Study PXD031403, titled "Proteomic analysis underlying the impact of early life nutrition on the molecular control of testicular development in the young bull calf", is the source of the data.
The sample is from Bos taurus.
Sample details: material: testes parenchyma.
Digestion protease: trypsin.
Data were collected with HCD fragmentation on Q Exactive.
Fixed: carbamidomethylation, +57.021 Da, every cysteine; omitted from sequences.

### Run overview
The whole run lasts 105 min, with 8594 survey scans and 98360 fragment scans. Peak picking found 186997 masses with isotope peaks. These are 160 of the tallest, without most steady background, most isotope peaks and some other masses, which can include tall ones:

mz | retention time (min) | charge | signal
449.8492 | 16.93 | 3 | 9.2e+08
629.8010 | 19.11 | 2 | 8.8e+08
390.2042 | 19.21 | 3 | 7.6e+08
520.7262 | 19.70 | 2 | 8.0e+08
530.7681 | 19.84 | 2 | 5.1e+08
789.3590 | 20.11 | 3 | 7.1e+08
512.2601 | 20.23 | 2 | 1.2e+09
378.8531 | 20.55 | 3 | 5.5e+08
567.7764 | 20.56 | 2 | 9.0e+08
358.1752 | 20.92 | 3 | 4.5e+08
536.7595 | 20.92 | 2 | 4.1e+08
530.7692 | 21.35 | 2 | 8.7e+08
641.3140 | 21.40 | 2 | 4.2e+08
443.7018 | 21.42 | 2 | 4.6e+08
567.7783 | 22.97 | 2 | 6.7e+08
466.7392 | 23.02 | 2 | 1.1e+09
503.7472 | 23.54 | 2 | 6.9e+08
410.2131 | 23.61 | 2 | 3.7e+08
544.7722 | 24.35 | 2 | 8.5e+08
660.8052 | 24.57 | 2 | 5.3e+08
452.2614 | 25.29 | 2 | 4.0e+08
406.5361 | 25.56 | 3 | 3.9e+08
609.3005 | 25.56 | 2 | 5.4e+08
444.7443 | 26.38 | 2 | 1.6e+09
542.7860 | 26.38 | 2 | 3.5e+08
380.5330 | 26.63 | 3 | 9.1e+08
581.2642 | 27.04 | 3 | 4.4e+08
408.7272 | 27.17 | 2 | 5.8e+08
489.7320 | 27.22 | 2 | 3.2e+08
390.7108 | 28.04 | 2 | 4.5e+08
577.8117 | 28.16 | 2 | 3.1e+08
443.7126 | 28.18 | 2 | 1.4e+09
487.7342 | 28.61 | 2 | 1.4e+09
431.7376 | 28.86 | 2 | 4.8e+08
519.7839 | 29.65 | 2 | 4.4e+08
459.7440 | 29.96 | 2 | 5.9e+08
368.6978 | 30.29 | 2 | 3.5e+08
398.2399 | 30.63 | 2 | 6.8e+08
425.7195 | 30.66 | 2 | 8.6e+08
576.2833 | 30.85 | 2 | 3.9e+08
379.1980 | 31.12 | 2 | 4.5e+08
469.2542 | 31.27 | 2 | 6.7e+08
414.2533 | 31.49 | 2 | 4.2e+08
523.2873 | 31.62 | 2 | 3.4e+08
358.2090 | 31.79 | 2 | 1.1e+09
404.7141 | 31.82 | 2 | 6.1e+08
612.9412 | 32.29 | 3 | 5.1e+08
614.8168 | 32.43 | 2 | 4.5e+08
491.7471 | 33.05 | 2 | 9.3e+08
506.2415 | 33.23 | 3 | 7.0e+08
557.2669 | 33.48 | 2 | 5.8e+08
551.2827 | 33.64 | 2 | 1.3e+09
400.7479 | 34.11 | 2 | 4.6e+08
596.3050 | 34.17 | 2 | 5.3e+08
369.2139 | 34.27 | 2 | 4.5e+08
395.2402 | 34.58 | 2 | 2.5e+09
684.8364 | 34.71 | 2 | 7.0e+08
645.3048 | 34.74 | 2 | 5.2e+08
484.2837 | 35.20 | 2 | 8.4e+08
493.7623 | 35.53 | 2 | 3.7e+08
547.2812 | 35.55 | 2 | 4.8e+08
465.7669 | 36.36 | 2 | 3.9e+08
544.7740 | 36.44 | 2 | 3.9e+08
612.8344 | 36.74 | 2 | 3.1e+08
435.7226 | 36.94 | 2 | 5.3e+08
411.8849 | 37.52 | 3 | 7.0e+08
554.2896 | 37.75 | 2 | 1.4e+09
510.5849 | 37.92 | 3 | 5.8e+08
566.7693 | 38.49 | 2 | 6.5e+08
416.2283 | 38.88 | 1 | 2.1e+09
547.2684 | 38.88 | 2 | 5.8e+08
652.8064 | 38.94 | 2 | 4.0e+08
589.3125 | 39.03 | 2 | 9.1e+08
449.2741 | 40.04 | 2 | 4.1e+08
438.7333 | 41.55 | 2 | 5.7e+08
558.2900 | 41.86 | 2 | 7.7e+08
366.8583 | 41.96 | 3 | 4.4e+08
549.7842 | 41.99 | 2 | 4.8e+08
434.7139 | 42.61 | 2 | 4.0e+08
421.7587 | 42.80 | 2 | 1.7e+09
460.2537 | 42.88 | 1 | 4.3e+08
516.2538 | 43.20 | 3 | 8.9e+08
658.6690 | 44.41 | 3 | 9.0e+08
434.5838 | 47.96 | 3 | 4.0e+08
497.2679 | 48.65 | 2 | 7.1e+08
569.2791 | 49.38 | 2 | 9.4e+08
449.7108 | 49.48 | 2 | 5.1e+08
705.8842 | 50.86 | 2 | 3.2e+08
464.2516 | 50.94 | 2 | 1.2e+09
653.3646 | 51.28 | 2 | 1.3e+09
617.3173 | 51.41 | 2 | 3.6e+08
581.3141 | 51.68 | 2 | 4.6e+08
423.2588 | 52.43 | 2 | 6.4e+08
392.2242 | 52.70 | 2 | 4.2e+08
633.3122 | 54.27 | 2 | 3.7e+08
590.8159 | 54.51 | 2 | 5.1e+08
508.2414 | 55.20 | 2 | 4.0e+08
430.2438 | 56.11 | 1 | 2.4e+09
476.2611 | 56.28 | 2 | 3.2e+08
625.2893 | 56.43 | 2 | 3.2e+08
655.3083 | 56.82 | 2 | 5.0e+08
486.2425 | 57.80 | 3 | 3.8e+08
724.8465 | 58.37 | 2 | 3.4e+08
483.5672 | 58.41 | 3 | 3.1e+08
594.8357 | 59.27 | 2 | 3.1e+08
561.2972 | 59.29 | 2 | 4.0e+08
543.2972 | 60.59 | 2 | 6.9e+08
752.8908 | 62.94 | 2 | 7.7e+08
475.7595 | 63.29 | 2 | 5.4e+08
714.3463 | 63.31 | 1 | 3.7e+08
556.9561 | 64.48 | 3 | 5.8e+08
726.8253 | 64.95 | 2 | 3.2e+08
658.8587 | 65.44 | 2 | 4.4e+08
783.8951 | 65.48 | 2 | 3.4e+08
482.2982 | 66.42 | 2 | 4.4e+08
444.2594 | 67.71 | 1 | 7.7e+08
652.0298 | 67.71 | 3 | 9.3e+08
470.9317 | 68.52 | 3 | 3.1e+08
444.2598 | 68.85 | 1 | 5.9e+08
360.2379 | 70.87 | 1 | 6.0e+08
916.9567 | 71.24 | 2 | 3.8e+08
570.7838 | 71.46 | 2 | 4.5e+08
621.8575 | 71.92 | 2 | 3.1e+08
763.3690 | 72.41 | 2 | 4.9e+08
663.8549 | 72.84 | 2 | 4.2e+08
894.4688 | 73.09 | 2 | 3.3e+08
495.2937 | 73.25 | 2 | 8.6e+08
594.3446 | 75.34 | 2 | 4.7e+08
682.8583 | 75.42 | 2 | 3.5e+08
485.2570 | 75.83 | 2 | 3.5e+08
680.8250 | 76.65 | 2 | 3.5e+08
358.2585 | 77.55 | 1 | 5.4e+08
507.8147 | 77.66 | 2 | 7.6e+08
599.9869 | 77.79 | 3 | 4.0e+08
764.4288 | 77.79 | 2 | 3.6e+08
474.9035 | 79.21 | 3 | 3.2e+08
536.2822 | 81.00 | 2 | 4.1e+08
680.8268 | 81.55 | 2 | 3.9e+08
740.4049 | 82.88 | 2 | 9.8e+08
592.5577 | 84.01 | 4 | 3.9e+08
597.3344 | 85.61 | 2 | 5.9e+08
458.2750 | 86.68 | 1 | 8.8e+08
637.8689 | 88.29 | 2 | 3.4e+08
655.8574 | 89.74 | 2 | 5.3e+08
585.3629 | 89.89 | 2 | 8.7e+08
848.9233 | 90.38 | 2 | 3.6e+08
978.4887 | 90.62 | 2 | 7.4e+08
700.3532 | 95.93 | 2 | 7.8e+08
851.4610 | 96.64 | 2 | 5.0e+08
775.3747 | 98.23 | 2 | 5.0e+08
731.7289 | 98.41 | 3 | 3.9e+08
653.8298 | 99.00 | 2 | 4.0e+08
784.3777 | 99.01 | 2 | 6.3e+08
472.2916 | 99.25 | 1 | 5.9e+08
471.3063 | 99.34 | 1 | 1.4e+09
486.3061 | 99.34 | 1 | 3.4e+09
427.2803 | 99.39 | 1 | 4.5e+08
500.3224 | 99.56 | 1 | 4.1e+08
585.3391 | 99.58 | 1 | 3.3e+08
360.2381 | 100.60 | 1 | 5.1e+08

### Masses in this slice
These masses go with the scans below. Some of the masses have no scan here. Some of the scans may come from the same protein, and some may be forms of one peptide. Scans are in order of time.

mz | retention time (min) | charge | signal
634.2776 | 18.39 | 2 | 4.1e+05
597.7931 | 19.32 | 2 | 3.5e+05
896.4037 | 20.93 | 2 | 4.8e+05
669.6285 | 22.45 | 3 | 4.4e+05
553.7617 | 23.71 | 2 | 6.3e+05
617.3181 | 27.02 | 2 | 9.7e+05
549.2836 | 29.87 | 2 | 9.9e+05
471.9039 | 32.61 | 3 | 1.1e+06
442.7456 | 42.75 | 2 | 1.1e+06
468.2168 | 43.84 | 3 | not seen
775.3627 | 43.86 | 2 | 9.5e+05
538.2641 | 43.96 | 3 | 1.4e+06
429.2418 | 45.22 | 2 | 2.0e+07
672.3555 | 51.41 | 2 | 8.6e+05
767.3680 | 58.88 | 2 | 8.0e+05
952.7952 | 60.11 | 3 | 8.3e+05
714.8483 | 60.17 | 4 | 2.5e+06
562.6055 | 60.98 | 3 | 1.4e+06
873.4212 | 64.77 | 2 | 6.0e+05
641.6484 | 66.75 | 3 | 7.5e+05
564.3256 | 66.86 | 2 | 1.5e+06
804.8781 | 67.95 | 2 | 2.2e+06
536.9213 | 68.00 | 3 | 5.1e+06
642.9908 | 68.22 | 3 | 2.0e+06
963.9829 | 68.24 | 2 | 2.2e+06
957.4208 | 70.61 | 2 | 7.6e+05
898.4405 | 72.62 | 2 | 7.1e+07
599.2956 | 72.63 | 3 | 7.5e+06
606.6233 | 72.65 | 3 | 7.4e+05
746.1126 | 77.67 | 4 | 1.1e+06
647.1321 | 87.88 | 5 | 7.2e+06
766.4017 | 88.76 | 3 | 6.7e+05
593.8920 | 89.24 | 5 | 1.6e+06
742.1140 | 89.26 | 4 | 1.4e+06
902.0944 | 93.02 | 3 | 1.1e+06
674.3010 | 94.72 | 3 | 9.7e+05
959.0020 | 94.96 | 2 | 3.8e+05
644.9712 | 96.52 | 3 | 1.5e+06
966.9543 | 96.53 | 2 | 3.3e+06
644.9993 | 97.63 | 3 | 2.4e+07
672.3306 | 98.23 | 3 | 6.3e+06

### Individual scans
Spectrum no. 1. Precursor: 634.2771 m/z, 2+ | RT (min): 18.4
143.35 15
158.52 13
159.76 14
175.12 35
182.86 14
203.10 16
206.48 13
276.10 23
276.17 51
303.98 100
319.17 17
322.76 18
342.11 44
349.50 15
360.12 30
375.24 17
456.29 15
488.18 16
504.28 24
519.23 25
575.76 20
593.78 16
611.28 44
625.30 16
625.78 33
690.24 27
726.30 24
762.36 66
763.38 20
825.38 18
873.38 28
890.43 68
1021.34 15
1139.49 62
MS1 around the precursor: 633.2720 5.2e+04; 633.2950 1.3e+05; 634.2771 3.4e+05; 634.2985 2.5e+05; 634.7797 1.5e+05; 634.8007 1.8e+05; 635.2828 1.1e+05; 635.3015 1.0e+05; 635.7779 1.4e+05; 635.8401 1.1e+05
Assigned peaks: 175.12: y1, 276.17: y2, 375.24: y3, 504.28: y4, 762.36: y6, 519.23: y8²⁺, 360.12: b3-H2O, 488.18: b4-H2O, 203.10: a2
ID: ETM[Oxidation]QEEEVTR
ID confidence: confident, 99%
Source protein: Sialoadhesin (SIGLEC1, E1BGL8)

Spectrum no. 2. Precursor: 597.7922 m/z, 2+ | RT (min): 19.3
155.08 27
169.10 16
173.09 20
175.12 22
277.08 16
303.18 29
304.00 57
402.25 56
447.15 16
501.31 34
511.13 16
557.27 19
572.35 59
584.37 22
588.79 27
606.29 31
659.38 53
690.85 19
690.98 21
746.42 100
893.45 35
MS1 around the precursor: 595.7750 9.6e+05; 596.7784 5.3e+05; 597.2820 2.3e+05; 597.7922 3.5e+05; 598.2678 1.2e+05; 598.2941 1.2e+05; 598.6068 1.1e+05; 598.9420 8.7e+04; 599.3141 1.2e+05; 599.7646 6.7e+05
Assigned peaks: 175.12: y1, 303.18: y2, 402.25: y3, 501.31: y4, 572.35: y5, 659.38: y6, 746.42: y7, 893.45: y8, 173.09: b2, 155.08: b2-H2O, 588.79: prec-H2O²⁺, 277.08: internal EM[Oxidation]
ID: ATEM[Oxidation]SSAVVQR
ID confidence: confident, 99%
Source protein: Formin-binding protein 4 (FNBP4, F1MD78)

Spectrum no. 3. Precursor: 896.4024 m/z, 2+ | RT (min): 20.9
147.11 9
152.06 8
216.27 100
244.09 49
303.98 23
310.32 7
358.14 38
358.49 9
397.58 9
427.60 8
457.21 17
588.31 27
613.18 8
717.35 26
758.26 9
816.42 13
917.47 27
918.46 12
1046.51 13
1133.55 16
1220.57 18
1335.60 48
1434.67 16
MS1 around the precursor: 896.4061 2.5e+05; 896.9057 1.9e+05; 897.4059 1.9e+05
Assigned peaks: 147.11: y1, 588.31: y5, 717.35: y6, 816.42: y7, 917.47: y8, 1046.51: y9, 1133.55: y10, 1220.57: y11, 1335.60: y12, 1434.67: y13, 244.09: b2, 358.14: b3, 457.21: b4
ID: NENVDSSETVENQQAK
ID confidence: confident, 99%
Source protein: SPARC-like protein 1 (SPARCL1, Q3SYW7)

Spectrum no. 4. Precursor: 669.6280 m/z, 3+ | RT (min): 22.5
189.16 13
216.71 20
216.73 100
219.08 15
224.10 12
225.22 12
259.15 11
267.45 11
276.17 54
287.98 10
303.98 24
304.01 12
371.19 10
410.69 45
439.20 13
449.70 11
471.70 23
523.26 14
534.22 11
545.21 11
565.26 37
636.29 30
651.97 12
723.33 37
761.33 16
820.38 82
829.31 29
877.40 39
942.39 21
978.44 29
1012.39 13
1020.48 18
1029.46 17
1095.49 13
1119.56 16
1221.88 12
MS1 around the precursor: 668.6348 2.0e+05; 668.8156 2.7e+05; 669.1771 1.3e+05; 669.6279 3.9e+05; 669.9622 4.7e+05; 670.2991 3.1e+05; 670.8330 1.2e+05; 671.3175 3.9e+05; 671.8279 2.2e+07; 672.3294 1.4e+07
Assigned peaks: 276.17: y2, 565.26: y5, 636.29: y6, 723.33: y7, 820.38: y8, 410.69: y8²⁺, 877.40: y9, 439.20: y9²⁺, 978.44: y10, 829.31: b7, 942.39: b8, 471.70: b8²⁺
ID: AEHM[Oxidation]ETNLSTGPSASSDTR
ID confidence: confident, 99%
Source protein: Myosin phosphatase Rho-interacting protein (M-RIP, A7Z032)

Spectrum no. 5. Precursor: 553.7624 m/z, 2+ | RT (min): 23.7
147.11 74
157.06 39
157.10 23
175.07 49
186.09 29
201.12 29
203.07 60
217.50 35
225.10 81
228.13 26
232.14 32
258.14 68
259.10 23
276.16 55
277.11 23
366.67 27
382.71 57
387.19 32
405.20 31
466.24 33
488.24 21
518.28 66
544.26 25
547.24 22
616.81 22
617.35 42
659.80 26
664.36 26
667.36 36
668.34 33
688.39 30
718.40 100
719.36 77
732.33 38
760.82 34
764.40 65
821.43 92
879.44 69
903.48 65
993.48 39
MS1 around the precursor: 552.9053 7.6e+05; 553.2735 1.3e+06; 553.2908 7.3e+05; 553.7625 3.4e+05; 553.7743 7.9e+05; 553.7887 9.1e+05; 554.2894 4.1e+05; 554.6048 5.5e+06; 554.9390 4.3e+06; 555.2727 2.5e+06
Assigned peaks: 488.24: y4, 732.33: y6, 366.67: y6²⁺, 175.07: b2, 157.06: b2-H2O
ID: SSLSPM[Oxidation]PDTR
ID confidence: fairly confident, 90%
Source protein: Sialoadhesin (SIGLEC1, E1BGL8)

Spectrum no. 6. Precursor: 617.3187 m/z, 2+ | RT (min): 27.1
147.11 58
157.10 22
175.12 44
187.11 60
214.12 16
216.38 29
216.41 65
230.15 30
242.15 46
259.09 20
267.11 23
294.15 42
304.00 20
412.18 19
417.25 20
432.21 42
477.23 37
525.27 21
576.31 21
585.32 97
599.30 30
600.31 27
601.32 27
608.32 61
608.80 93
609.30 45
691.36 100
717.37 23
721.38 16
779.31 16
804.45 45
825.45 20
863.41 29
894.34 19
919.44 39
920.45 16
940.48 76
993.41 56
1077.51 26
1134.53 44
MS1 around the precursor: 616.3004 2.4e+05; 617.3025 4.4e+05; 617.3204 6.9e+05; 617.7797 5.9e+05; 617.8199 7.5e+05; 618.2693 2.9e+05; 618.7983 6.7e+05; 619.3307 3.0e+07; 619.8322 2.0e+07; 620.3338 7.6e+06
Assigned peaks: 147.11: y1, 294.15: y2, 214.12: b2, 825.45: b7, 940.48: b8, 230.15: y2-CH4SO, 585.32: prec-CH4SO²⁺, 608.32: prec-H2O²⁺, 608.80: prec-NH3²⁺
ID: NVRDQLVDM[Oxidation]K
ID confidence: fairly confident, 90%
Source protein: Fibrinogen alpha chain (FGA, P02672)
Likely interfering peptide: VGGTSDVEVNEK [z=2] - 157.10: b2, 717.37: y6, 919.44: y8, 1077.51: y10, 1134.53: y11

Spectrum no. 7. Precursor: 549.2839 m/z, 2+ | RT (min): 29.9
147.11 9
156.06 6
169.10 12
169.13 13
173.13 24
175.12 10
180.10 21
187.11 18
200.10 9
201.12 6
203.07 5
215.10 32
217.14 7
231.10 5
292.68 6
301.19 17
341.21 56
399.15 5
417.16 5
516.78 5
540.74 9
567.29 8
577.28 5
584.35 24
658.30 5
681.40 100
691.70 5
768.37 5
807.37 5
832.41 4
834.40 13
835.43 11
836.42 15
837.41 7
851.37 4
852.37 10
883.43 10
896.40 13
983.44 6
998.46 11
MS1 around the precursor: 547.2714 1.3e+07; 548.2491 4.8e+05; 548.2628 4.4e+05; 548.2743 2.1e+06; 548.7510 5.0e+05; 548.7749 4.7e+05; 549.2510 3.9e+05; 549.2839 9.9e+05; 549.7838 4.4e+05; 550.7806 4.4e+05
Assigned peaks: 175.12: y1, 584.35: y5, 292.68: y5²⁺, 681.40: y6, 341.21: y6²⁺, 215.10: b2, 417.16: b4, 399.15: b4-H2O, 187.11: a2, 169.10: internal PA, 200.10: internal AQ, 203.07: internal DS
ID: VDSDPPAQLR
ID confidence: fairly confident, 90%
Source protein: Sialoadhesin (SIGLEC1, E1BGL8)

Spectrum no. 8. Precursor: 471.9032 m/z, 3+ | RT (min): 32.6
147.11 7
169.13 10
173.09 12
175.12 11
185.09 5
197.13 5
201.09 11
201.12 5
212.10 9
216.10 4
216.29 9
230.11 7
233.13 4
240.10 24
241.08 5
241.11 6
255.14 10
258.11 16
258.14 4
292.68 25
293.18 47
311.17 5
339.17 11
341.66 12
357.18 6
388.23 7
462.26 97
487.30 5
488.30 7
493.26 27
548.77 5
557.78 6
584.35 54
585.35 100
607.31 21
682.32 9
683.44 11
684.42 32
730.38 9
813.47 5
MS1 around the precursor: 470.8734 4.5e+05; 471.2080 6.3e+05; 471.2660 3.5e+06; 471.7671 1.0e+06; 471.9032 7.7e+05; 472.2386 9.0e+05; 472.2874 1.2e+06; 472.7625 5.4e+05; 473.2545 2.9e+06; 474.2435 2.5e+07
Assigned peaks: 175.12: y1, 493.26: y8²⁺, 557.78: y9²⁺, 607.31: y10²⁺, 201.09: b2, 548.77: y9-H2O²⁺, 173.09: a2
ID: AEVEPGELERER
ID confidence: fairly confident, 90%
Source protein: Myosin phosphatase Rho-interacting protein (M-RIP, A7Z032)
Likely interfering peptide: QEVPVNVR [z=2] - 258.11: b2, 357.18: b3, 388.23: y3, 487.30: y4, 584.35: y5

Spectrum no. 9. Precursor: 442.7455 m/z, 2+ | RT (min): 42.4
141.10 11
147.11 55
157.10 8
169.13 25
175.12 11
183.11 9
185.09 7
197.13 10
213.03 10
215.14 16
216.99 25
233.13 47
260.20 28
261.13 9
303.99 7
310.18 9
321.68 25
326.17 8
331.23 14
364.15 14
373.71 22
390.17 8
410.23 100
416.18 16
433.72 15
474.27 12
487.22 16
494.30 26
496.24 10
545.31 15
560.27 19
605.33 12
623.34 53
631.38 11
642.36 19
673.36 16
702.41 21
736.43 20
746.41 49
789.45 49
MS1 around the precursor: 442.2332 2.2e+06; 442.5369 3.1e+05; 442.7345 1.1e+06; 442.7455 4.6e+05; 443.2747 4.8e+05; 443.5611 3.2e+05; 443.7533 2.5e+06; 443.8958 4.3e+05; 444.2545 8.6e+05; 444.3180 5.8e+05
Assigned peaks: 175.12: y1, 474.27: y4, 545.31: y5, 642.36: y6, 321.68: y6²⁺, 215.14: a2
ID: ELPADLAR
ID confidence: fairly confident, 90%
Source protein: Leucine rich repeat containing 47 (LRRC47, A0AAA9TA93)
Likely interfering peptide: M[Oxidation]LEYALK [z=2] - 147.11: y1, 260.20: y2, 261.13: b2, 331.23: y3, 390.17: b3, 494.30: y4, 623.34: y5, 736.43: y6

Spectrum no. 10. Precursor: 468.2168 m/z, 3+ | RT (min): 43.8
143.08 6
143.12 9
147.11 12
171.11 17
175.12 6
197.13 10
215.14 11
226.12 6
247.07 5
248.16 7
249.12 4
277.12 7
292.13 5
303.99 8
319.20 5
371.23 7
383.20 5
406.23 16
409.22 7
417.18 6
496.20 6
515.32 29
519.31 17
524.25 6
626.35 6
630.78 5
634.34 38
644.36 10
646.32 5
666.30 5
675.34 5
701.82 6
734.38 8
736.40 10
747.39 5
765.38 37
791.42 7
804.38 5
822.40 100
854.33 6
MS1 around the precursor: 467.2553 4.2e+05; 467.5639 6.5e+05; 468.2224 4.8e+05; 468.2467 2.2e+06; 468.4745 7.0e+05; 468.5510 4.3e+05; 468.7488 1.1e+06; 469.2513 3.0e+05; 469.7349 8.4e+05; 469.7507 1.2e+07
Assigned peaks: 147.11: y1, 854.33: y6, 496.20: y7²⁺, 630.78: y10²⁺, 666.30: y11²⁺, 143.08: b2, 701.82: prec²⁺
ID: AAGVLHHCCSYK
ID confidence: fairly confident, 85%
Alternatives: something else (doubtful, 15%)
Source protein: Amine oxidase [copper-containing] 3 (AOC3, Q9TTK6) (or a close relative)

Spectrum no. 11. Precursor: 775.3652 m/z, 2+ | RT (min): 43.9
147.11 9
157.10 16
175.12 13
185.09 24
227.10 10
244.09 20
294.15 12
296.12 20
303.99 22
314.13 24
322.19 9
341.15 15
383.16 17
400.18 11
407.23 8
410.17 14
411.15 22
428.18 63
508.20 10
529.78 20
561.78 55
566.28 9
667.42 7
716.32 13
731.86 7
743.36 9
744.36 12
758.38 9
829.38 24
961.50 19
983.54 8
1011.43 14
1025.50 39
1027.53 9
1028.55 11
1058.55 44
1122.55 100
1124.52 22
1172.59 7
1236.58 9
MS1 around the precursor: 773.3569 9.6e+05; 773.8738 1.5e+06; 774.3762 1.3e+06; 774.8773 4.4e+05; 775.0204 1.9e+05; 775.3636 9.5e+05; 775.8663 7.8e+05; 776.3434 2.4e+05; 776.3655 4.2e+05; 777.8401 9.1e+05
Assigned peaks: 147.11: y1, 294.15: y2, 407.23: y3, 829.38: y7, 1025.50: y9, 1122.55: y10, 561.78: y10²⁺, 1236.58: y11, 731.86: y13²⁺, 185.09: b2, 314.13: b3, 428.18: b4, 961.50: y9-CH4SO, 1058.55: y10-CH4SO, 529.78: y10-CH4SO²⁺, 1172.59: y11-CH4SO, 296.12: b3-H2O, 410.17: b4-H2O, 411.15: b4-NH3, 508.20: b5-NH3, 1011.43: b10-NH3, 157.10: a2, 400.18: a4, 743.36: prec-CH4SO²⁺, 227.10: internal PE, 244.09: internal EN, 341.15: internal PEN
ID: SPENPPVSGYDIM[Oxidation]K
ID confidence: confident, 99%
Source protein: Myosin phosphatase Rho-interacting protein (M-RIP, A7Z032)

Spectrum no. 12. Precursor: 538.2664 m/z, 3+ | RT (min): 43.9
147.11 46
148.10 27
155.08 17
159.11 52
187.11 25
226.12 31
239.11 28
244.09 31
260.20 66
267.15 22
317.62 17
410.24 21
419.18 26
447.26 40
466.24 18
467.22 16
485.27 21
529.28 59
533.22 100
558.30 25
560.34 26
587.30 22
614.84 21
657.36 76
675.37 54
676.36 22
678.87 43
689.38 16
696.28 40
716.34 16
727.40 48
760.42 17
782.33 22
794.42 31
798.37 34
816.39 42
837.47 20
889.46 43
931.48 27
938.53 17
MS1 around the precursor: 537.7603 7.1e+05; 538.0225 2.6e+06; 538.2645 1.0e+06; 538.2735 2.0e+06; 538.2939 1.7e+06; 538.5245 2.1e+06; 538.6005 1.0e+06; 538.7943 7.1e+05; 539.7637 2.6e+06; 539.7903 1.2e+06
Assigned peaks: 147.11: y1, 447.26: y4, 560.34: y5, 675.37: y6, 466.24: y12³⁺, 467.22: b4, 657.36: y6-H2O
ID: ESHLLNDEDLTQAK
ID confidence: fairly confident, 85%
Alternatives: something else (doubtful, 15%)
Source protein: Myosin phosphatase Rho-interacting protein (M-RIP, A7Z032)

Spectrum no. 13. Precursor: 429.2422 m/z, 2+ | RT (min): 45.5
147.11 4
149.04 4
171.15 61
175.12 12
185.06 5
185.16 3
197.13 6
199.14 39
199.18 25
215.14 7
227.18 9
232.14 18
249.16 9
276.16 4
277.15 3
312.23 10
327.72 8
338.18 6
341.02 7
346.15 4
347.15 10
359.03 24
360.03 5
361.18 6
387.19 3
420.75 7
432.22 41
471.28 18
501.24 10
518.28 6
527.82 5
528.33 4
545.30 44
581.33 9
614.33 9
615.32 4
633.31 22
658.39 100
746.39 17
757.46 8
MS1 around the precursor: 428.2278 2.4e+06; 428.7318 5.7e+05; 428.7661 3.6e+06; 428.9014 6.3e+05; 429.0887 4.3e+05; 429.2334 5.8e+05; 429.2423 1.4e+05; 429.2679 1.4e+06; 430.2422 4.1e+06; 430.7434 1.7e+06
Assigned peaks: 147.11: y1, 581.33: y5, 277.15: b2, 249.16: a2
ID: YLYLASK
ID confidence: leaning, 75%
Alternatives: something else (doubtful, 25%)
Source protein: Amine oxidase [copper-containing] 3 (AOC3, Q9TTK6) (or a close relative), if the peptide is right
Likely interfering peptide: VVLLAEGR [z=2] - 175.12: y1, 199.14: b2, 232.14: y2, 312.23: b3, 361.18: y3, 432.22: y4, 545.30: y5, 658.39: y6, 757.46: y7

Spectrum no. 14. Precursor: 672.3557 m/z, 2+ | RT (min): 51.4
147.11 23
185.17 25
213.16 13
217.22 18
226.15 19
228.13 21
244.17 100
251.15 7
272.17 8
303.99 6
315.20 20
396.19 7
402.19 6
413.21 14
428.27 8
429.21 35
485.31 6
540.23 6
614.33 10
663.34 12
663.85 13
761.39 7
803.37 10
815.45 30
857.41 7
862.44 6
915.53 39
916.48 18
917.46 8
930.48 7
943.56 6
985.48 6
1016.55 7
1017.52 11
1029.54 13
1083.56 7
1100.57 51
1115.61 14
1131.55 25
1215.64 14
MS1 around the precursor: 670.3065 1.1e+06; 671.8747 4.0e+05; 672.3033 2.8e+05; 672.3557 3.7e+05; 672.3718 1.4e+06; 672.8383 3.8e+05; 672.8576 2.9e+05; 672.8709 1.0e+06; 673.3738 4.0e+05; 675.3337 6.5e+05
Assigned peaks: 147.11: y1, 815.45: y7, 930.48: y8, 1017.52: y9, 1131.55: y10, 213.16: b2, 185.17: a2
ID: IVNSDPIEESIK
ID confidence: fairly confident, 90%
Source protein: Peroxisomal bifunctional enzyme (EHHADH, A0AAA9SND8)
Likely interfering peptide: KGQDPYNILAPK [z=2] - 244.17: y2, 315.20: y3, 429.21: b4, 803.37: b7, 915.53: y8, 1029.54: b9, 1100.57: b10, 1215.64: y11

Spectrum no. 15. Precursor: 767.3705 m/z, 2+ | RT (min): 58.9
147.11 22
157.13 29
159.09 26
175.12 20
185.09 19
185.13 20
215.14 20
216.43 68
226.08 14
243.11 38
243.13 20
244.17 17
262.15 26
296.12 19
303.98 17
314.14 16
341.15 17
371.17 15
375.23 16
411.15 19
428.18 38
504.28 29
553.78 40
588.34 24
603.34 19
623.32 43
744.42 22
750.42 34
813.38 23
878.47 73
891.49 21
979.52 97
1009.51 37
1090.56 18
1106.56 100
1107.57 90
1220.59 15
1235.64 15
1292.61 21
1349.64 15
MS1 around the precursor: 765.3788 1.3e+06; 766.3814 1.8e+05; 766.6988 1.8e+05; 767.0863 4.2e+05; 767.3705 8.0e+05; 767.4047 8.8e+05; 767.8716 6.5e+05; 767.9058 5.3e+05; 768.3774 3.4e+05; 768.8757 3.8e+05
Against scan 11, this peptide measures about 15.99 Da lighter. Shared peaks include scan 11's b2, b3, b4 and y1. Moved by the same mass, divided by the ion's charge: scan 11's y7 to 813.38, y9 to 1009.51, y10 to 1106.56, y10²⁺ to 553.78, y11 to 1220.59.
Assigned peaks: 147.11: y1, 813.38: y7, 1009.51: y9, 1106.56: y10, 553.78: y10²⁺, 1220.59: y11, 1349.64: y12, 185.09: b2, 314.14: b3, 428.18: b4, 296.12: b3-H2O, 411.15: b4-NH3, 341.15: internal PEN
ID: SPENPPVSGYDIMK
ID confidence: fairly confident, 90%
Source protein: Myosin phosphatase Rho-interacting protein (M-RIP, A7Z032)
Likely interfering peptide: AINQQTGAFVEISR [z=2] - 175.12: y1, 185.13: b2, 262.15: y2, 375.23: y3, 504.28: y4, 603.34: y5, 750.42: y6, 878.47: y8, 979.52: y9, 1107.57: y10, 1235.64: y11

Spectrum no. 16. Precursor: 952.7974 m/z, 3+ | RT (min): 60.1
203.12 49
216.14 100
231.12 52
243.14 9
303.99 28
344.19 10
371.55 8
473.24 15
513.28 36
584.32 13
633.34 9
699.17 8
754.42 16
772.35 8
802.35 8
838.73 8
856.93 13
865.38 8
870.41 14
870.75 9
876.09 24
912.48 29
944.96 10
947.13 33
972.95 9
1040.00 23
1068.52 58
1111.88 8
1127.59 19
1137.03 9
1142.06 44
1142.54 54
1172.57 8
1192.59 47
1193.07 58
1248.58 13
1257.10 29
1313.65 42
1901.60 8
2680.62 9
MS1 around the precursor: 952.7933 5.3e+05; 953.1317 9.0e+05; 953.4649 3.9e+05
Assigned peaks: 513.28: y5, 584.32: y6, 754.42: y8, 912.48: y10, 1127.59: y12, 856.93: y18²⁺, 1040.00: y22²⁺, 1068.52: y23²⁺, 1142.06: y24²⁺, 1192.59: y25²⁺, 1257.10: y26²⁺, 1313.65: y27²⁺, 876.09: y27³⁺, 231.12: b2, 473.24: b4, 772.35: b15²⁺, 865.38: b17²⁺, 972.95: b19²⁺, 1137.03: b23²⁺, 1172.57: b24²⁺, 944.96: y20-H2O²⁺, 1248.58: y26-NH3²⁺, 203.12: a2, 947.13: prec-NH3³⁺, 243.14: internal LE
ID: MVLETFGGDGHARGDSVSQGTGLAPGSPR
ID confidence: fairly confident, 90%
Source protein: Fibrinogen alpha chain (FGA, P02672)

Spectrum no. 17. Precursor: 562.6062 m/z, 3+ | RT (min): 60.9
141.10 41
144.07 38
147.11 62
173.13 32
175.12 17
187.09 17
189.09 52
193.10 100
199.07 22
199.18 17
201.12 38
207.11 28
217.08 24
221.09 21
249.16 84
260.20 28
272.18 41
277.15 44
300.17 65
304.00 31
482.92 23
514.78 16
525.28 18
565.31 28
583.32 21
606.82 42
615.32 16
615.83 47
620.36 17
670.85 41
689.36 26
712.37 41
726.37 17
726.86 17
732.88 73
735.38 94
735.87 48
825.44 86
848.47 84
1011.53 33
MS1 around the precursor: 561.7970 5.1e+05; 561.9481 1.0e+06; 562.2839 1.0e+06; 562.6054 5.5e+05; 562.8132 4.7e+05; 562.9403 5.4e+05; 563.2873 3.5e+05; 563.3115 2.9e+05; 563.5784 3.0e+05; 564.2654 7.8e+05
Assigned peaks: 147.11: y1, 260.20: y2, 525.28: y8²⁺, 606.82: y9²⁺, 670.85: y10²⁺, 735.38: y11²⁺, 217.08: b2, 726.37: y11-H2O²⁺, 726.86: y11-NH3²⁺, 199.07: b2-H2O, 189.09: a2
ID: DTEQYEREDFLIK
ID confidence: confident, 99%
Source protein: Periodic tryptophan protein 1 homolog (PWP1, Q2HJ56)

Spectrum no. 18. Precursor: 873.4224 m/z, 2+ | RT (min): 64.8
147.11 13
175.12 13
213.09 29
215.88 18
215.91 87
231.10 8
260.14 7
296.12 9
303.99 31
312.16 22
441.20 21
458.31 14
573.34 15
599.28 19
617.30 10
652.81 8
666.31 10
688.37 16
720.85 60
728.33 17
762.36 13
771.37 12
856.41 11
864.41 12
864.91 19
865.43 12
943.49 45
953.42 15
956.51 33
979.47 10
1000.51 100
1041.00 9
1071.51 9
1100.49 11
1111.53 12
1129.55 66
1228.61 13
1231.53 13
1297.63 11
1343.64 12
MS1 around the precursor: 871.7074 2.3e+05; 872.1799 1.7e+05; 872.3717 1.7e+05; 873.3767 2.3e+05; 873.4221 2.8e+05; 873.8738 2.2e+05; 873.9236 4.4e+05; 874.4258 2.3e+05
Assigned peaks: 175.12: y1, 458.31: y4, 573.34: y5, 688.37: y6, 943.49: y9, 1000.51: y10, 1129.55: y11, 1228.61: y12, 1343.64: y13, 720.85: y14²⁺, 771.37: y15²⁺, 617.30: b6, 1111.53: y11-H2O, 762.36: y15-H2O²⁺, 599.28: b6-H2O, 728.33: b7-H2O, 864.41: prec-H2O²⁺, 864.91: prec-NH3²⁺, 213.09: internal PD, 312.16: internal PDV, 441.20: internal PDVE
ID: FGTPDVEGPSADDVALR
ID confidence: confident, 99%
Source protein: Myosin phosphatase Rho-interacting protein (M-RIP, A7Z032)

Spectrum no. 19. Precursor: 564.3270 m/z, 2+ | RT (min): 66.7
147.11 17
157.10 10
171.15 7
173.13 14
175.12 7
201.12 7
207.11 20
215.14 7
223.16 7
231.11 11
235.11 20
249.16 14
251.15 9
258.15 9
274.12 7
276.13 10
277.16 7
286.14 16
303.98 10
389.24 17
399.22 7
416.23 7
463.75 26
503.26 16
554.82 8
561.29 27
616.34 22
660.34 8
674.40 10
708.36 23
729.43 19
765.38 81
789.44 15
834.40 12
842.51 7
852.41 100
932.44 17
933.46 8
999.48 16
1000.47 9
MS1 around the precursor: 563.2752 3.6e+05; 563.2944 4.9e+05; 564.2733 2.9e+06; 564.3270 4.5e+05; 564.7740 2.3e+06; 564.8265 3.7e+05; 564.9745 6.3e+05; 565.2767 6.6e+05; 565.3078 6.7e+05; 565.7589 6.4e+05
Assigned peaks: 175.12: y1, 416.23: y4, 503.26: y5, 616.34: y6, 729.43: y7, 842.51: y8, 157.10: b2, 286.14: b3, 399.22: b4, 258.15: a3
ID: GVEILLSPSGR
ID confidence: confident, 99%
Source protein: Sialoadhesin (SIGLEC1, E1BGL8)

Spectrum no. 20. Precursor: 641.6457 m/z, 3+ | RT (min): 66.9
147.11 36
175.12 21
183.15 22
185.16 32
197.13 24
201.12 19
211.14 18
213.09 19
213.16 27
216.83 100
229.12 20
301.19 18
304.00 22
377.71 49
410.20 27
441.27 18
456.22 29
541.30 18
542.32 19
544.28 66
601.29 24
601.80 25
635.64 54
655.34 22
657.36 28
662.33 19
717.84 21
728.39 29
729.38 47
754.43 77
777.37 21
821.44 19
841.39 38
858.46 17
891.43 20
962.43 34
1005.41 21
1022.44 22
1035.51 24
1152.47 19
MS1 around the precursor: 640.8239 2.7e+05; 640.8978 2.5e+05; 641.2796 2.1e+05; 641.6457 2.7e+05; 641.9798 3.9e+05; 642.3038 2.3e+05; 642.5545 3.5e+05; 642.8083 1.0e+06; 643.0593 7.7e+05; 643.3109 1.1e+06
Assigned peaks: 175.12: y1, 544.28: y6, 657.36: y7, 754.43: y8, 377.71: y8²⁺, 841.39: y16²⁺, 1022.44: b9, 1005.41: b9-NH3, 1152.47: b10-NH3, 635.64: prec-H2O³⁺
ID: QLETEEQAAFPLGGASPR, carrying a sodium ion in place of a proton (+21.982 Da) at an undetermined site
ID confidence: tentative, 40%
Alternatives: something else (tentative, 60%)
Source protein: Amine oxidase [copper-containing] 3 (AOC3, Q9TTK6) (or a close relative), if the peptide is right

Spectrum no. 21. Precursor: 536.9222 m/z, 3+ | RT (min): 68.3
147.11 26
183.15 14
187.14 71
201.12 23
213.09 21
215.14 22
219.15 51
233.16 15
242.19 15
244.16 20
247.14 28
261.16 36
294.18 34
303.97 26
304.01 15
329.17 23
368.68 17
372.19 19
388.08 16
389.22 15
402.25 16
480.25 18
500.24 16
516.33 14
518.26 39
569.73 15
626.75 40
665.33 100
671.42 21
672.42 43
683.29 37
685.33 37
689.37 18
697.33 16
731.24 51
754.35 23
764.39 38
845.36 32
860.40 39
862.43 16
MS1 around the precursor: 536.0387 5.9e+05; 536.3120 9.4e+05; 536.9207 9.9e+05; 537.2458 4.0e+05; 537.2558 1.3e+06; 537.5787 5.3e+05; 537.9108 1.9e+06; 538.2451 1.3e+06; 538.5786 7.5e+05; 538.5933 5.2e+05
Assigned peaks: 147.11: y1, 261.16: y2, 389.22: y3, 518.26: y4, 665.33: y5, 764.39: y6, 754.35: y12²⁺, 215.14: b2, 685.33: b6, 845.36: b7, 372.19: y3-NH3, 500.24: y4-H2O, 187.14: a2, 219.15: internal VF-CO, 247.14: internal VF
ID: TLHDAFCVFEQNK
ID confidence: confident, 99%
Source protein: Amine oxidase [copper-containing] 3 (AOC3, Q9TTK6) (or a close relative)

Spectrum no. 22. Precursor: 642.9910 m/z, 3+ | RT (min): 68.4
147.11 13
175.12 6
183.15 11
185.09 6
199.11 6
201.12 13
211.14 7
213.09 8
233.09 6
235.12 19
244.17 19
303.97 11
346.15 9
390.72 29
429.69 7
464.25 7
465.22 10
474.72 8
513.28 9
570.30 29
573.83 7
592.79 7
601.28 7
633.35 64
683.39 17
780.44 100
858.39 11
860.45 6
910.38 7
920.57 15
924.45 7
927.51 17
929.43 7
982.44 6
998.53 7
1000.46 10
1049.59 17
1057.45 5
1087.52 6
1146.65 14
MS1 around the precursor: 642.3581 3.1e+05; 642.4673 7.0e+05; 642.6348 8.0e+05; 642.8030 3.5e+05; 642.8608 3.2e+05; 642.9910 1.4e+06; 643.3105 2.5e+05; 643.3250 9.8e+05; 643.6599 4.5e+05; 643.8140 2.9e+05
Assigned peaks: 175.12: y1, 513.28: y5, 570.30: y6, 683.39: y7, 780.44: y8, 390.72: y8²⁺, 927.51: y9, 464.25: y9²⁺, 998.53: y10, 601.28: b5, 858.39: b7, 929.43: b8, 1000.46: b9, 982.44: b9-H2O, 183.15: internal PL-CO, 185.09: internal PS, 211.14: internal PL
ID: QLETEEQAAFPLGGPSPR
ID confidence: confident, 99%
Source protein: a variant or close relative of Amine oxidase [copper-containing] 3 (AOC3, Q9TTK6)

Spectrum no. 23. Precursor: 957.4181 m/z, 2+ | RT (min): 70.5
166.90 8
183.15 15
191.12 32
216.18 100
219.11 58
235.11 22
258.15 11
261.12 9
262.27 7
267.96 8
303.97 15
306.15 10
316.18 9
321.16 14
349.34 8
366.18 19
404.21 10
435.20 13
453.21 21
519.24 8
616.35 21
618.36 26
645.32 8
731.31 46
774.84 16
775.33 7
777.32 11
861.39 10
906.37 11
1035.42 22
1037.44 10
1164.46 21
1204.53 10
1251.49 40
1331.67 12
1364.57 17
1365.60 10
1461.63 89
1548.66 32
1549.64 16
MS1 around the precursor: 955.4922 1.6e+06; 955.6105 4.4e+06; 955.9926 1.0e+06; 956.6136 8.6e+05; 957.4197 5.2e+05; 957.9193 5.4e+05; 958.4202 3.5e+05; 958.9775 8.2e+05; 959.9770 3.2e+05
Assigned peaks: 404.21: y3, 519.24: y4, 777.32: y6, 906.37: y7, 1035.42: y8, 1164.46: y9, 1251.49: y10, 1364.57: y11, 1461.63: y12, 731.31: y12²⁺, 1548.66: y13, 219.11: b2, 366.18: b3, 453.21: b4, 258.15: y2-NH3, 435.20: b4-H2O, 191.12: a2, 235.11: internal FS, 306.15: internal AFS
ID: FAFSPLSEEEEEDEQK
ID confidence: confident, 99%
Source protein: Transmembrane protein 87A (TMEM87A, A0AAA9TJA9)

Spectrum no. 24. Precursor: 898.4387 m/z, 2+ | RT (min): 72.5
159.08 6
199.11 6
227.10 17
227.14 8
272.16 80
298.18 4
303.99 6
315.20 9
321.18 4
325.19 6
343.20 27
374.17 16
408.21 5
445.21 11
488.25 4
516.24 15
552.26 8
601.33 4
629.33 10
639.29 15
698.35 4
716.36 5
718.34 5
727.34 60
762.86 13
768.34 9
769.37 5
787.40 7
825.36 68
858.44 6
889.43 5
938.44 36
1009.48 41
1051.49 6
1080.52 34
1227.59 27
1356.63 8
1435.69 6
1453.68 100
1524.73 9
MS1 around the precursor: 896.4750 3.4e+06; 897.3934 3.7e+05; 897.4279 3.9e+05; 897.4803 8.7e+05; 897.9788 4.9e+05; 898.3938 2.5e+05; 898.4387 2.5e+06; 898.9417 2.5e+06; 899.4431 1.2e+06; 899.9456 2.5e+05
Assigned peaks: 321.18: y3, 408.21: y4, 552.26: y6, 639.29: y7, 768.34: y8, 825.36: y9, 938.44: y10, 1009.48: y11, 1080.52: y12, 1227.59: y13, 1356.63: y14, 1453.68: y15, 727.34: y15²⁺, 1524.73: y16, 762.86: y16²⁺, 159.08: b2, 272.16: b3, 343.20: b4, 716.36: b7, 787.40: b8, 858.44: b9, 718.34: y15-H2O²⁺, 325.19: b4-H2O, 698.35: b7-H2O, 315.20: a4, 889.43: prec-H2O²⁺, 199.11: internal PE-CO, 227.10: internal PE, 374.17: internal PEF, 445.21: internal APEF, 516.24: internal PEFAA, 629.33: internal PEFAAL
ID: TGLAPEFAALGESGSSSSK
ID confidence: confident, 99%
Source protein: Fibrinogen alpha chain (FGA, P02672)

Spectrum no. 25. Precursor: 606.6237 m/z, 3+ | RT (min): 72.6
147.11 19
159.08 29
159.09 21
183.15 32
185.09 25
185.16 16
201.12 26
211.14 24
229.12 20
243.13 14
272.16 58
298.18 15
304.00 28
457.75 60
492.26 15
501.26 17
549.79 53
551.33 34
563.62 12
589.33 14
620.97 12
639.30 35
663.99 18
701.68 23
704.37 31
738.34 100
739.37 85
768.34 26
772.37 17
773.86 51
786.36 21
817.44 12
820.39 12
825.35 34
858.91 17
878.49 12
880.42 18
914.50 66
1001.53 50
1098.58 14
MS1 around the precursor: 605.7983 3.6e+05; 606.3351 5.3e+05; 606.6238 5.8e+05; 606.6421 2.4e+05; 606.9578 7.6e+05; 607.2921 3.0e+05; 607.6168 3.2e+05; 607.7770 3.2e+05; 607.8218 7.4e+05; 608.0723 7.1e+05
Assigned peaks: no ion series assigned
ID: unassigned

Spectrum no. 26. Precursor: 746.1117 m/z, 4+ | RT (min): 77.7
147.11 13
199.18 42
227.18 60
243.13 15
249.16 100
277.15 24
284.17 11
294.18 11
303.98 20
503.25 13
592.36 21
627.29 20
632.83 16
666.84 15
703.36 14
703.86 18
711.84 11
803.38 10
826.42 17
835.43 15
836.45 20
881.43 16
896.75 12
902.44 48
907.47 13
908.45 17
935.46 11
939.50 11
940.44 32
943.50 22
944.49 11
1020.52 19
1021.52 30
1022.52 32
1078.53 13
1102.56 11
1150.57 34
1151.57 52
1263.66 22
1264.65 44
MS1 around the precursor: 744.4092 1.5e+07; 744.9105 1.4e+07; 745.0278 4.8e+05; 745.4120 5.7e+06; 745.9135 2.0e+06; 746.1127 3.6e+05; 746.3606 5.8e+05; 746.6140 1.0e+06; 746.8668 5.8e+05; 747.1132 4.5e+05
Assigned peaks: 147.11: y1, 284.17: y2, 943.50: y9, 703.36: y13²⁺, 940.44: y17²⁺, 627.29: y17³⁺, 1078.53: y19²⁺, 902.44: y25³⁺, 277.15: b2, 826.42: b8, 939.50: b9, 1102.56: b10, 249.16: a2, 703.86: y13²⁺+i
ID: YIANLGHGLYPDM[Oxidation]DPEHVGAFVDAVHK
ID confidence: fairly confident, 90%
Source protein: Uroporphyrinogen decarboxylase (UROD, A0AAA9RWR1)

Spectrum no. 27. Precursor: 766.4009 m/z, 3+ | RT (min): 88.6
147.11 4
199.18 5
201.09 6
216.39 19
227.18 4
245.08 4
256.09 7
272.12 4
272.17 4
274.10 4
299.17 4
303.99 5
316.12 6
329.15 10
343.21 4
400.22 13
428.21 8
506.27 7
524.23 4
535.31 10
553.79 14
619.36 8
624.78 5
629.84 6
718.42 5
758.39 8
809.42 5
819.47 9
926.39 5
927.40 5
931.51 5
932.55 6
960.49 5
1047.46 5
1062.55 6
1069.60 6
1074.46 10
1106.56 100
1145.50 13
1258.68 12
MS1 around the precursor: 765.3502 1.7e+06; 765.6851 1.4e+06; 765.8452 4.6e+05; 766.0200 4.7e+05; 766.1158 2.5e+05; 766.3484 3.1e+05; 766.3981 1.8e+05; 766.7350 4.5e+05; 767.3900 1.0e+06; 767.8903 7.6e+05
Assigned peaks: 272.17: y2, 343.21: y3, 506.27: y4, 619.36: y5, 718.42: y6, 819.47: y7, 932.55: y8, 624.78: b14-H2O²⁺
ID: AQDGHGTSGLSSPAVLTVLYAPR
ID confidence: fairly confident, 90%
Source protein: Sialoadhesin (SIGLEC1, E1BGL8)
Likely interfering peptide: AEAGVPAEFSIWTR [z=2] - 201.09: b2, 272.12: b3, 329.15: b4, 428.21: b5, 1106.56: y9

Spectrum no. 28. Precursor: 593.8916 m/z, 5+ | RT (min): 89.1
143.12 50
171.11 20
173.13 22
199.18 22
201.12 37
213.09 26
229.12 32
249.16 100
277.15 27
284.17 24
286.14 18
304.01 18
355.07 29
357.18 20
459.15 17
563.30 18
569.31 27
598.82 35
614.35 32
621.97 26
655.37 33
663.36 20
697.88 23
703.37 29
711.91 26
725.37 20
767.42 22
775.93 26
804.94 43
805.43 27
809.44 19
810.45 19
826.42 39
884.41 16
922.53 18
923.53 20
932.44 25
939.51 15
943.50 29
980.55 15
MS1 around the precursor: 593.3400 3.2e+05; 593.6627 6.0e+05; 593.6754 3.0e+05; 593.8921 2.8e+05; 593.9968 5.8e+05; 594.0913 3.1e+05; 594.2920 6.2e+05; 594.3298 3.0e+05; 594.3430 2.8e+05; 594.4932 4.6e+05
Relative to scan 26, this peptide measures about 16.00 Da lighter. The peaks in common include that scan's b2, b8, b9, y2, y9 and y13²⁺. Moved by the same mass, divided by the ion's charge: that scan's y17²⁺ to 932.44, y17³⁺ to 621.97.
Assigned peaks: 284.17: y2, 569.31: y5, 943.50: y9, 703.37: y13²⁺, 932.44: y17²⁺, 621.97: y17³⁺, 277.15: b2, 826.42: b8, 939.51: b9, 249.16: a2, 286.14: internal VDA, 459.15: internal PDMD
ID: YIANLGHGLYPDMDPEHVGAFVDAVHK
ID confidence: fairly confident, 90%
Source protein: Uroporphyrinogen decarboxylase (UROD, A0AAA9RWR1)

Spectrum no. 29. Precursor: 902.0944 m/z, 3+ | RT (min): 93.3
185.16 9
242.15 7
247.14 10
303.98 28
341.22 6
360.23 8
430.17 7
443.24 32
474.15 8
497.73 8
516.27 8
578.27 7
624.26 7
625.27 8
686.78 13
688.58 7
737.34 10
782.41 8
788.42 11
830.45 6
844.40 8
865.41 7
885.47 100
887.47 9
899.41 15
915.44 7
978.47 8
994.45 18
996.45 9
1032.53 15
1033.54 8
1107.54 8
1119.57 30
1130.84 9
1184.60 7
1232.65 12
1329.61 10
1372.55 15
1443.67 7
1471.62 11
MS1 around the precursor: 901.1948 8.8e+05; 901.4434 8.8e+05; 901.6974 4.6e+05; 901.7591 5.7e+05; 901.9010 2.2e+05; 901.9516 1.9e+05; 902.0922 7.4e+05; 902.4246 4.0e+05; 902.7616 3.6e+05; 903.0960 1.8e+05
Assigned peaks: 578.27: y5, 788.42: y7, 885.47: y8, 443.24: y8²⁺, 1032.53: y9, 1119.57: y10, 1232.65: y11, 430.17: b3, 899.41: b7, 1372.55: b12, 686.78: b12²⁺, 1471.62: b13
ID: EHYPCLVDADGDVISFPPITNSEK at M+1
ID confidence: fairly confident, 90%
Source protein: Leucine rich repeat containing 47 (LRRC47, A0AAA9TA93)

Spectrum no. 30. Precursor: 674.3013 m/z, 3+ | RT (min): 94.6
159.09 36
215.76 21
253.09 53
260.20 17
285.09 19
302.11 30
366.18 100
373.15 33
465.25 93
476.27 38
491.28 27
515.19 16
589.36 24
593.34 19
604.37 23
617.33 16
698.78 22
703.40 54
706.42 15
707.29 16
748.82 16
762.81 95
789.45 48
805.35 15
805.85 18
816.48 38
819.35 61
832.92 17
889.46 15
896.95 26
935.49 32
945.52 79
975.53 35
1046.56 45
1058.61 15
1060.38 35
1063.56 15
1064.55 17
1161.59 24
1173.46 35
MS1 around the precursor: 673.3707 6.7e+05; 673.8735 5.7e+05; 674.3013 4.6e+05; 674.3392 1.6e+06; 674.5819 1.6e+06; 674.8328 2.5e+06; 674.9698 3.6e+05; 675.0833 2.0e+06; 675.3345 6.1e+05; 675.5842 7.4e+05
Assigned peaks: 515.19: b5
ID: DPACAPDLPAFSHGGFFTN
ID confidence: tentative, 60%
Alternatives: something else (tentative, 40%)
Source protein: Amine oxidase [copper-containing] 3 (AOC3, Q9TTK6), if the peptide is right
Likely interfering peptide: WDAWNALGSLSK [z=2] - 302.11: b2, 373.15: b3, 491.28: y5, 604.37: y6, 789.45: y8, 975.53: y9, 1046.56: y10, 1161.59: y11

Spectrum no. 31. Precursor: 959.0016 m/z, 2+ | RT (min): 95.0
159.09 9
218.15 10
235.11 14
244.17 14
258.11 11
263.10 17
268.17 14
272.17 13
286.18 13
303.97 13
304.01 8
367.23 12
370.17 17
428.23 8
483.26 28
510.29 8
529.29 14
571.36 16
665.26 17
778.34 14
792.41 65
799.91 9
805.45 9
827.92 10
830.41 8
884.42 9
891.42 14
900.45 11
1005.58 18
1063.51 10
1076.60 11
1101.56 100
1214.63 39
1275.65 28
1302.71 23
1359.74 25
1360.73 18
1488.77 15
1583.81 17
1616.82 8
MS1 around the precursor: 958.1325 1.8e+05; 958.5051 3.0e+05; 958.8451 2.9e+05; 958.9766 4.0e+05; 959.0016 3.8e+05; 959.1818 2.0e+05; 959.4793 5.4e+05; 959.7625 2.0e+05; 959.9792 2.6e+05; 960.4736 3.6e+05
Assigned peaks: 571.36: y5, 805.45: y7, 1005.58: y9, 1076.60: y10, 1302.71: y12, 1359.74: y13, 1488.77: y14, 1616.82: y15, 428.23: b3, 799.91: y15-H2O²⁺, 272.17: a2, 159.09: imm W
ID: WLQEGPEASLSFPVVTR at M+1
ID confidence: confident, 99%
Source protein: Sialoadhesin (SIGLEC1, E1BGL8)

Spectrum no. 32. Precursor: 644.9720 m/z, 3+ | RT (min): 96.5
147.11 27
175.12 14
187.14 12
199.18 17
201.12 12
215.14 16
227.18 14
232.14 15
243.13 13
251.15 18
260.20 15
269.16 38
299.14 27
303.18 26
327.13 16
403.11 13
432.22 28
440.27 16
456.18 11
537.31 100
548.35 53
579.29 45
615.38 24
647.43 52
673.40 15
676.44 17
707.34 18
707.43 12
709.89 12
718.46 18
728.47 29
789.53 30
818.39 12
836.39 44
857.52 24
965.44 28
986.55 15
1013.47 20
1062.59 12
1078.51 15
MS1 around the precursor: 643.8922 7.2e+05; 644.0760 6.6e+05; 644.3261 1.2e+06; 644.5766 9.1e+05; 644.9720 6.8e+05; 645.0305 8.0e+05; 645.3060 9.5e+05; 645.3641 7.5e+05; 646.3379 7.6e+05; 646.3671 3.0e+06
Assigned peaks: 175.12: y1, 232.14: y2, 303.18: y3, 432.22: y4, 579.29: y5, 707.34: y6, 836.39: y7, 1078.51: y9, 327.13: b2, 456.18: b3, 299.14: a2
ID: YYESLAQLEEQFEAGR
ID confidence: confident, 99%
Source protein: Amine oxidase [copper-containing] 3 (AOC3, Q9TTK6)
Likely interfering peptide: HILLAVANDEELNQLLK [z=3] - 147.11: y1, 251.15: b2, 260.20: y2, 548.35: b5, 615.38: y5, 647.43: b6, 728.47: y6, 986.55: y8

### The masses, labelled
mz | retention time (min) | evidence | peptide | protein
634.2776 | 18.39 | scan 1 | ETM[Oxidation]QEEEVTR | SIGLEC1
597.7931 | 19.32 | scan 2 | ATEM[Oxidation]SSAVVQR | FNBP4
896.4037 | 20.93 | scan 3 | NENVDSSETVENQQAK | SPARCL1
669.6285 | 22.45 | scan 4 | AEHM[Oxidation]ETNLSTGPSASSDTR | M-RIP
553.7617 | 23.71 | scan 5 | SSLSPM[Oxidation]PDTR | SIGLEC1
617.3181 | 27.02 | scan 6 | NVRDQLVDM[Oxidation]K | FGA
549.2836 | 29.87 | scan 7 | VDSDPPAQLR | SIGLEC1
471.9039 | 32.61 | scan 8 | AEVEPGELERER | M-RIP
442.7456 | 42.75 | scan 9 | ELPADLAR | LRRC47
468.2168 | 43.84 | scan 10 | AAGVLHHCCSYK | AOC3 (or a close relative)
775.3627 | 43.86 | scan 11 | SPENPPVSGYDIM[Oxidation]K | M-RIP
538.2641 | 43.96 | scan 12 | ESHLLNDEDLTQAK | M-RIP
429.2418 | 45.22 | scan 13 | YLYLASK (uncertain) | AOC3 (or a close relative), if the peptide is right
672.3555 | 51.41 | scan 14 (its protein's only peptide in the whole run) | IVNSDPIEESIK | EHHADH (rests on one peptide)
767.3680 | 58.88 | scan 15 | SPENPPVSGYDIMK | M-RIP
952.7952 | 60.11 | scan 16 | MVLETFGGDGHARGDSVSQGTGLAPGSPR | FGA
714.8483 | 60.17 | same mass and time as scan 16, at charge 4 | MVLETFGGDGHARGDSVSQGTGLAPGSPR | FGA
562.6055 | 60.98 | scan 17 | DTEQYEREDFLIK | PWP1
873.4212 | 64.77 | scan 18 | FGTPDVEGPSADDVALR | M-RIP
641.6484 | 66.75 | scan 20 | QLETEEQAAFPLGGASPR, carrying a sodium ion in place of a proton (+21.982 Da) at an undetermined site (only a guess) | AOC3 (or a close relative), if the peptide is right
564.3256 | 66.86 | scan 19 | GVEILLSPSGR | SIGLEC1
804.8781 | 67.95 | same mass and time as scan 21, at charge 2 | TLHDAFCVFEQNK | AOC3 (or a close relative)
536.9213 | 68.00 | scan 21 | TLHDAFCVFEQNK | AOC3 (or a close relative)
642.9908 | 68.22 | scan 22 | QLETEEQAAFPLGGPSPR | a variant or close relative of AOC3
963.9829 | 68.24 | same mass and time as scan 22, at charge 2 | QLETEEQAAFPLGGPSPR | a variant or close relative of AOC3
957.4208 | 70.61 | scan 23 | FAFSPLSEEEEEDEQK | TMEM87A
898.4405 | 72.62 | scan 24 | TGLAPEFAALGESGSSSSK | FGA
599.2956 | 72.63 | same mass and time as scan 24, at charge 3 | TGLAPEFAALGESGSSSSK | FGA
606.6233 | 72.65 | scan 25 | no label | -
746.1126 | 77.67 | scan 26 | YIANLGHGLYPDM[Oxidation]DPEHVGAFVDAVHK | UROD
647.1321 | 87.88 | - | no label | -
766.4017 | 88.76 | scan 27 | AQDGHGTSGLSSPAVLTVLYAPR | SIGLEC1
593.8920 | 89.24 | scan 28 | YIANLGHGLYPDMDPEHVGAFVDAVHK | UROD
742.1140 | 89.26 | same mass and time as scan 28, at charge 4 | YIANLGHGLYPDMDPEHVGAFVDAVHK | UROD
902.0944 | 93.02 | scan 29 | EHYPCLVDADGDVISFPPITNSEK at M+1 | LRRC47
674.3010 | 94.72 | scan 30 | DPACAPDLPAFSHGGFFTN (uncertain) | AOC3, if the peptide is right
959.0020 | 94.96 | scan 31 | WLQEGPEASLSFPVVTR at M+1 | SIGLEC1
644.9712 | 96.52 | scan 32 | YYESLAQLEEQFEAGR | AOC3
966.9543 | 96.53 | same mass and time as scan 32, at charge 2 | YYESLAQLEEQFEAGR | AOC3
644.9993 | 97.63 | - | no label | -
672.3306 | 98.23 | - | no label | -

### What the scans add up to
- Scans 1, 5, 7, 19, 27 and 31: 6 peptides of Sialoadhesin (SIGLEC1, E1BGL8). These scans cover residues 240-250, 533-542, 577-599, 624-633, 1297-1313 and 1686-1695 of its 1713 residues.
- Scans 4, 8, 11, 12, 15 and 18: 5 peptides of Myosin phosphatase Rho-interacting protein (M-RIP, A7Z032). These scans cover residues 30-43, 309-327, 555-566, 577-593 and 958-971 of its 1006 residues.
- Scans 6, 16 and 24: 3 peptides of Fibrinogen alpha chain (FGA, P02672). These scans cover residues 161-170, 262-290 and 525-543 of its 615 residues.
- Scans 9 and 29: 2 peptides of Leucine rich repeat containing 47 (LRRC47, A0AAA9TA93). These scans cover residues 171-178 and 516-539 of its 653 residues.
- Scans 10, 21, 22 and 32: 4 peptides of Amine oxidase [copper-containing] 3 (AOC3, Q9TTK6) or of its close relatives. Scans 13, 20 and 30 may belong here too.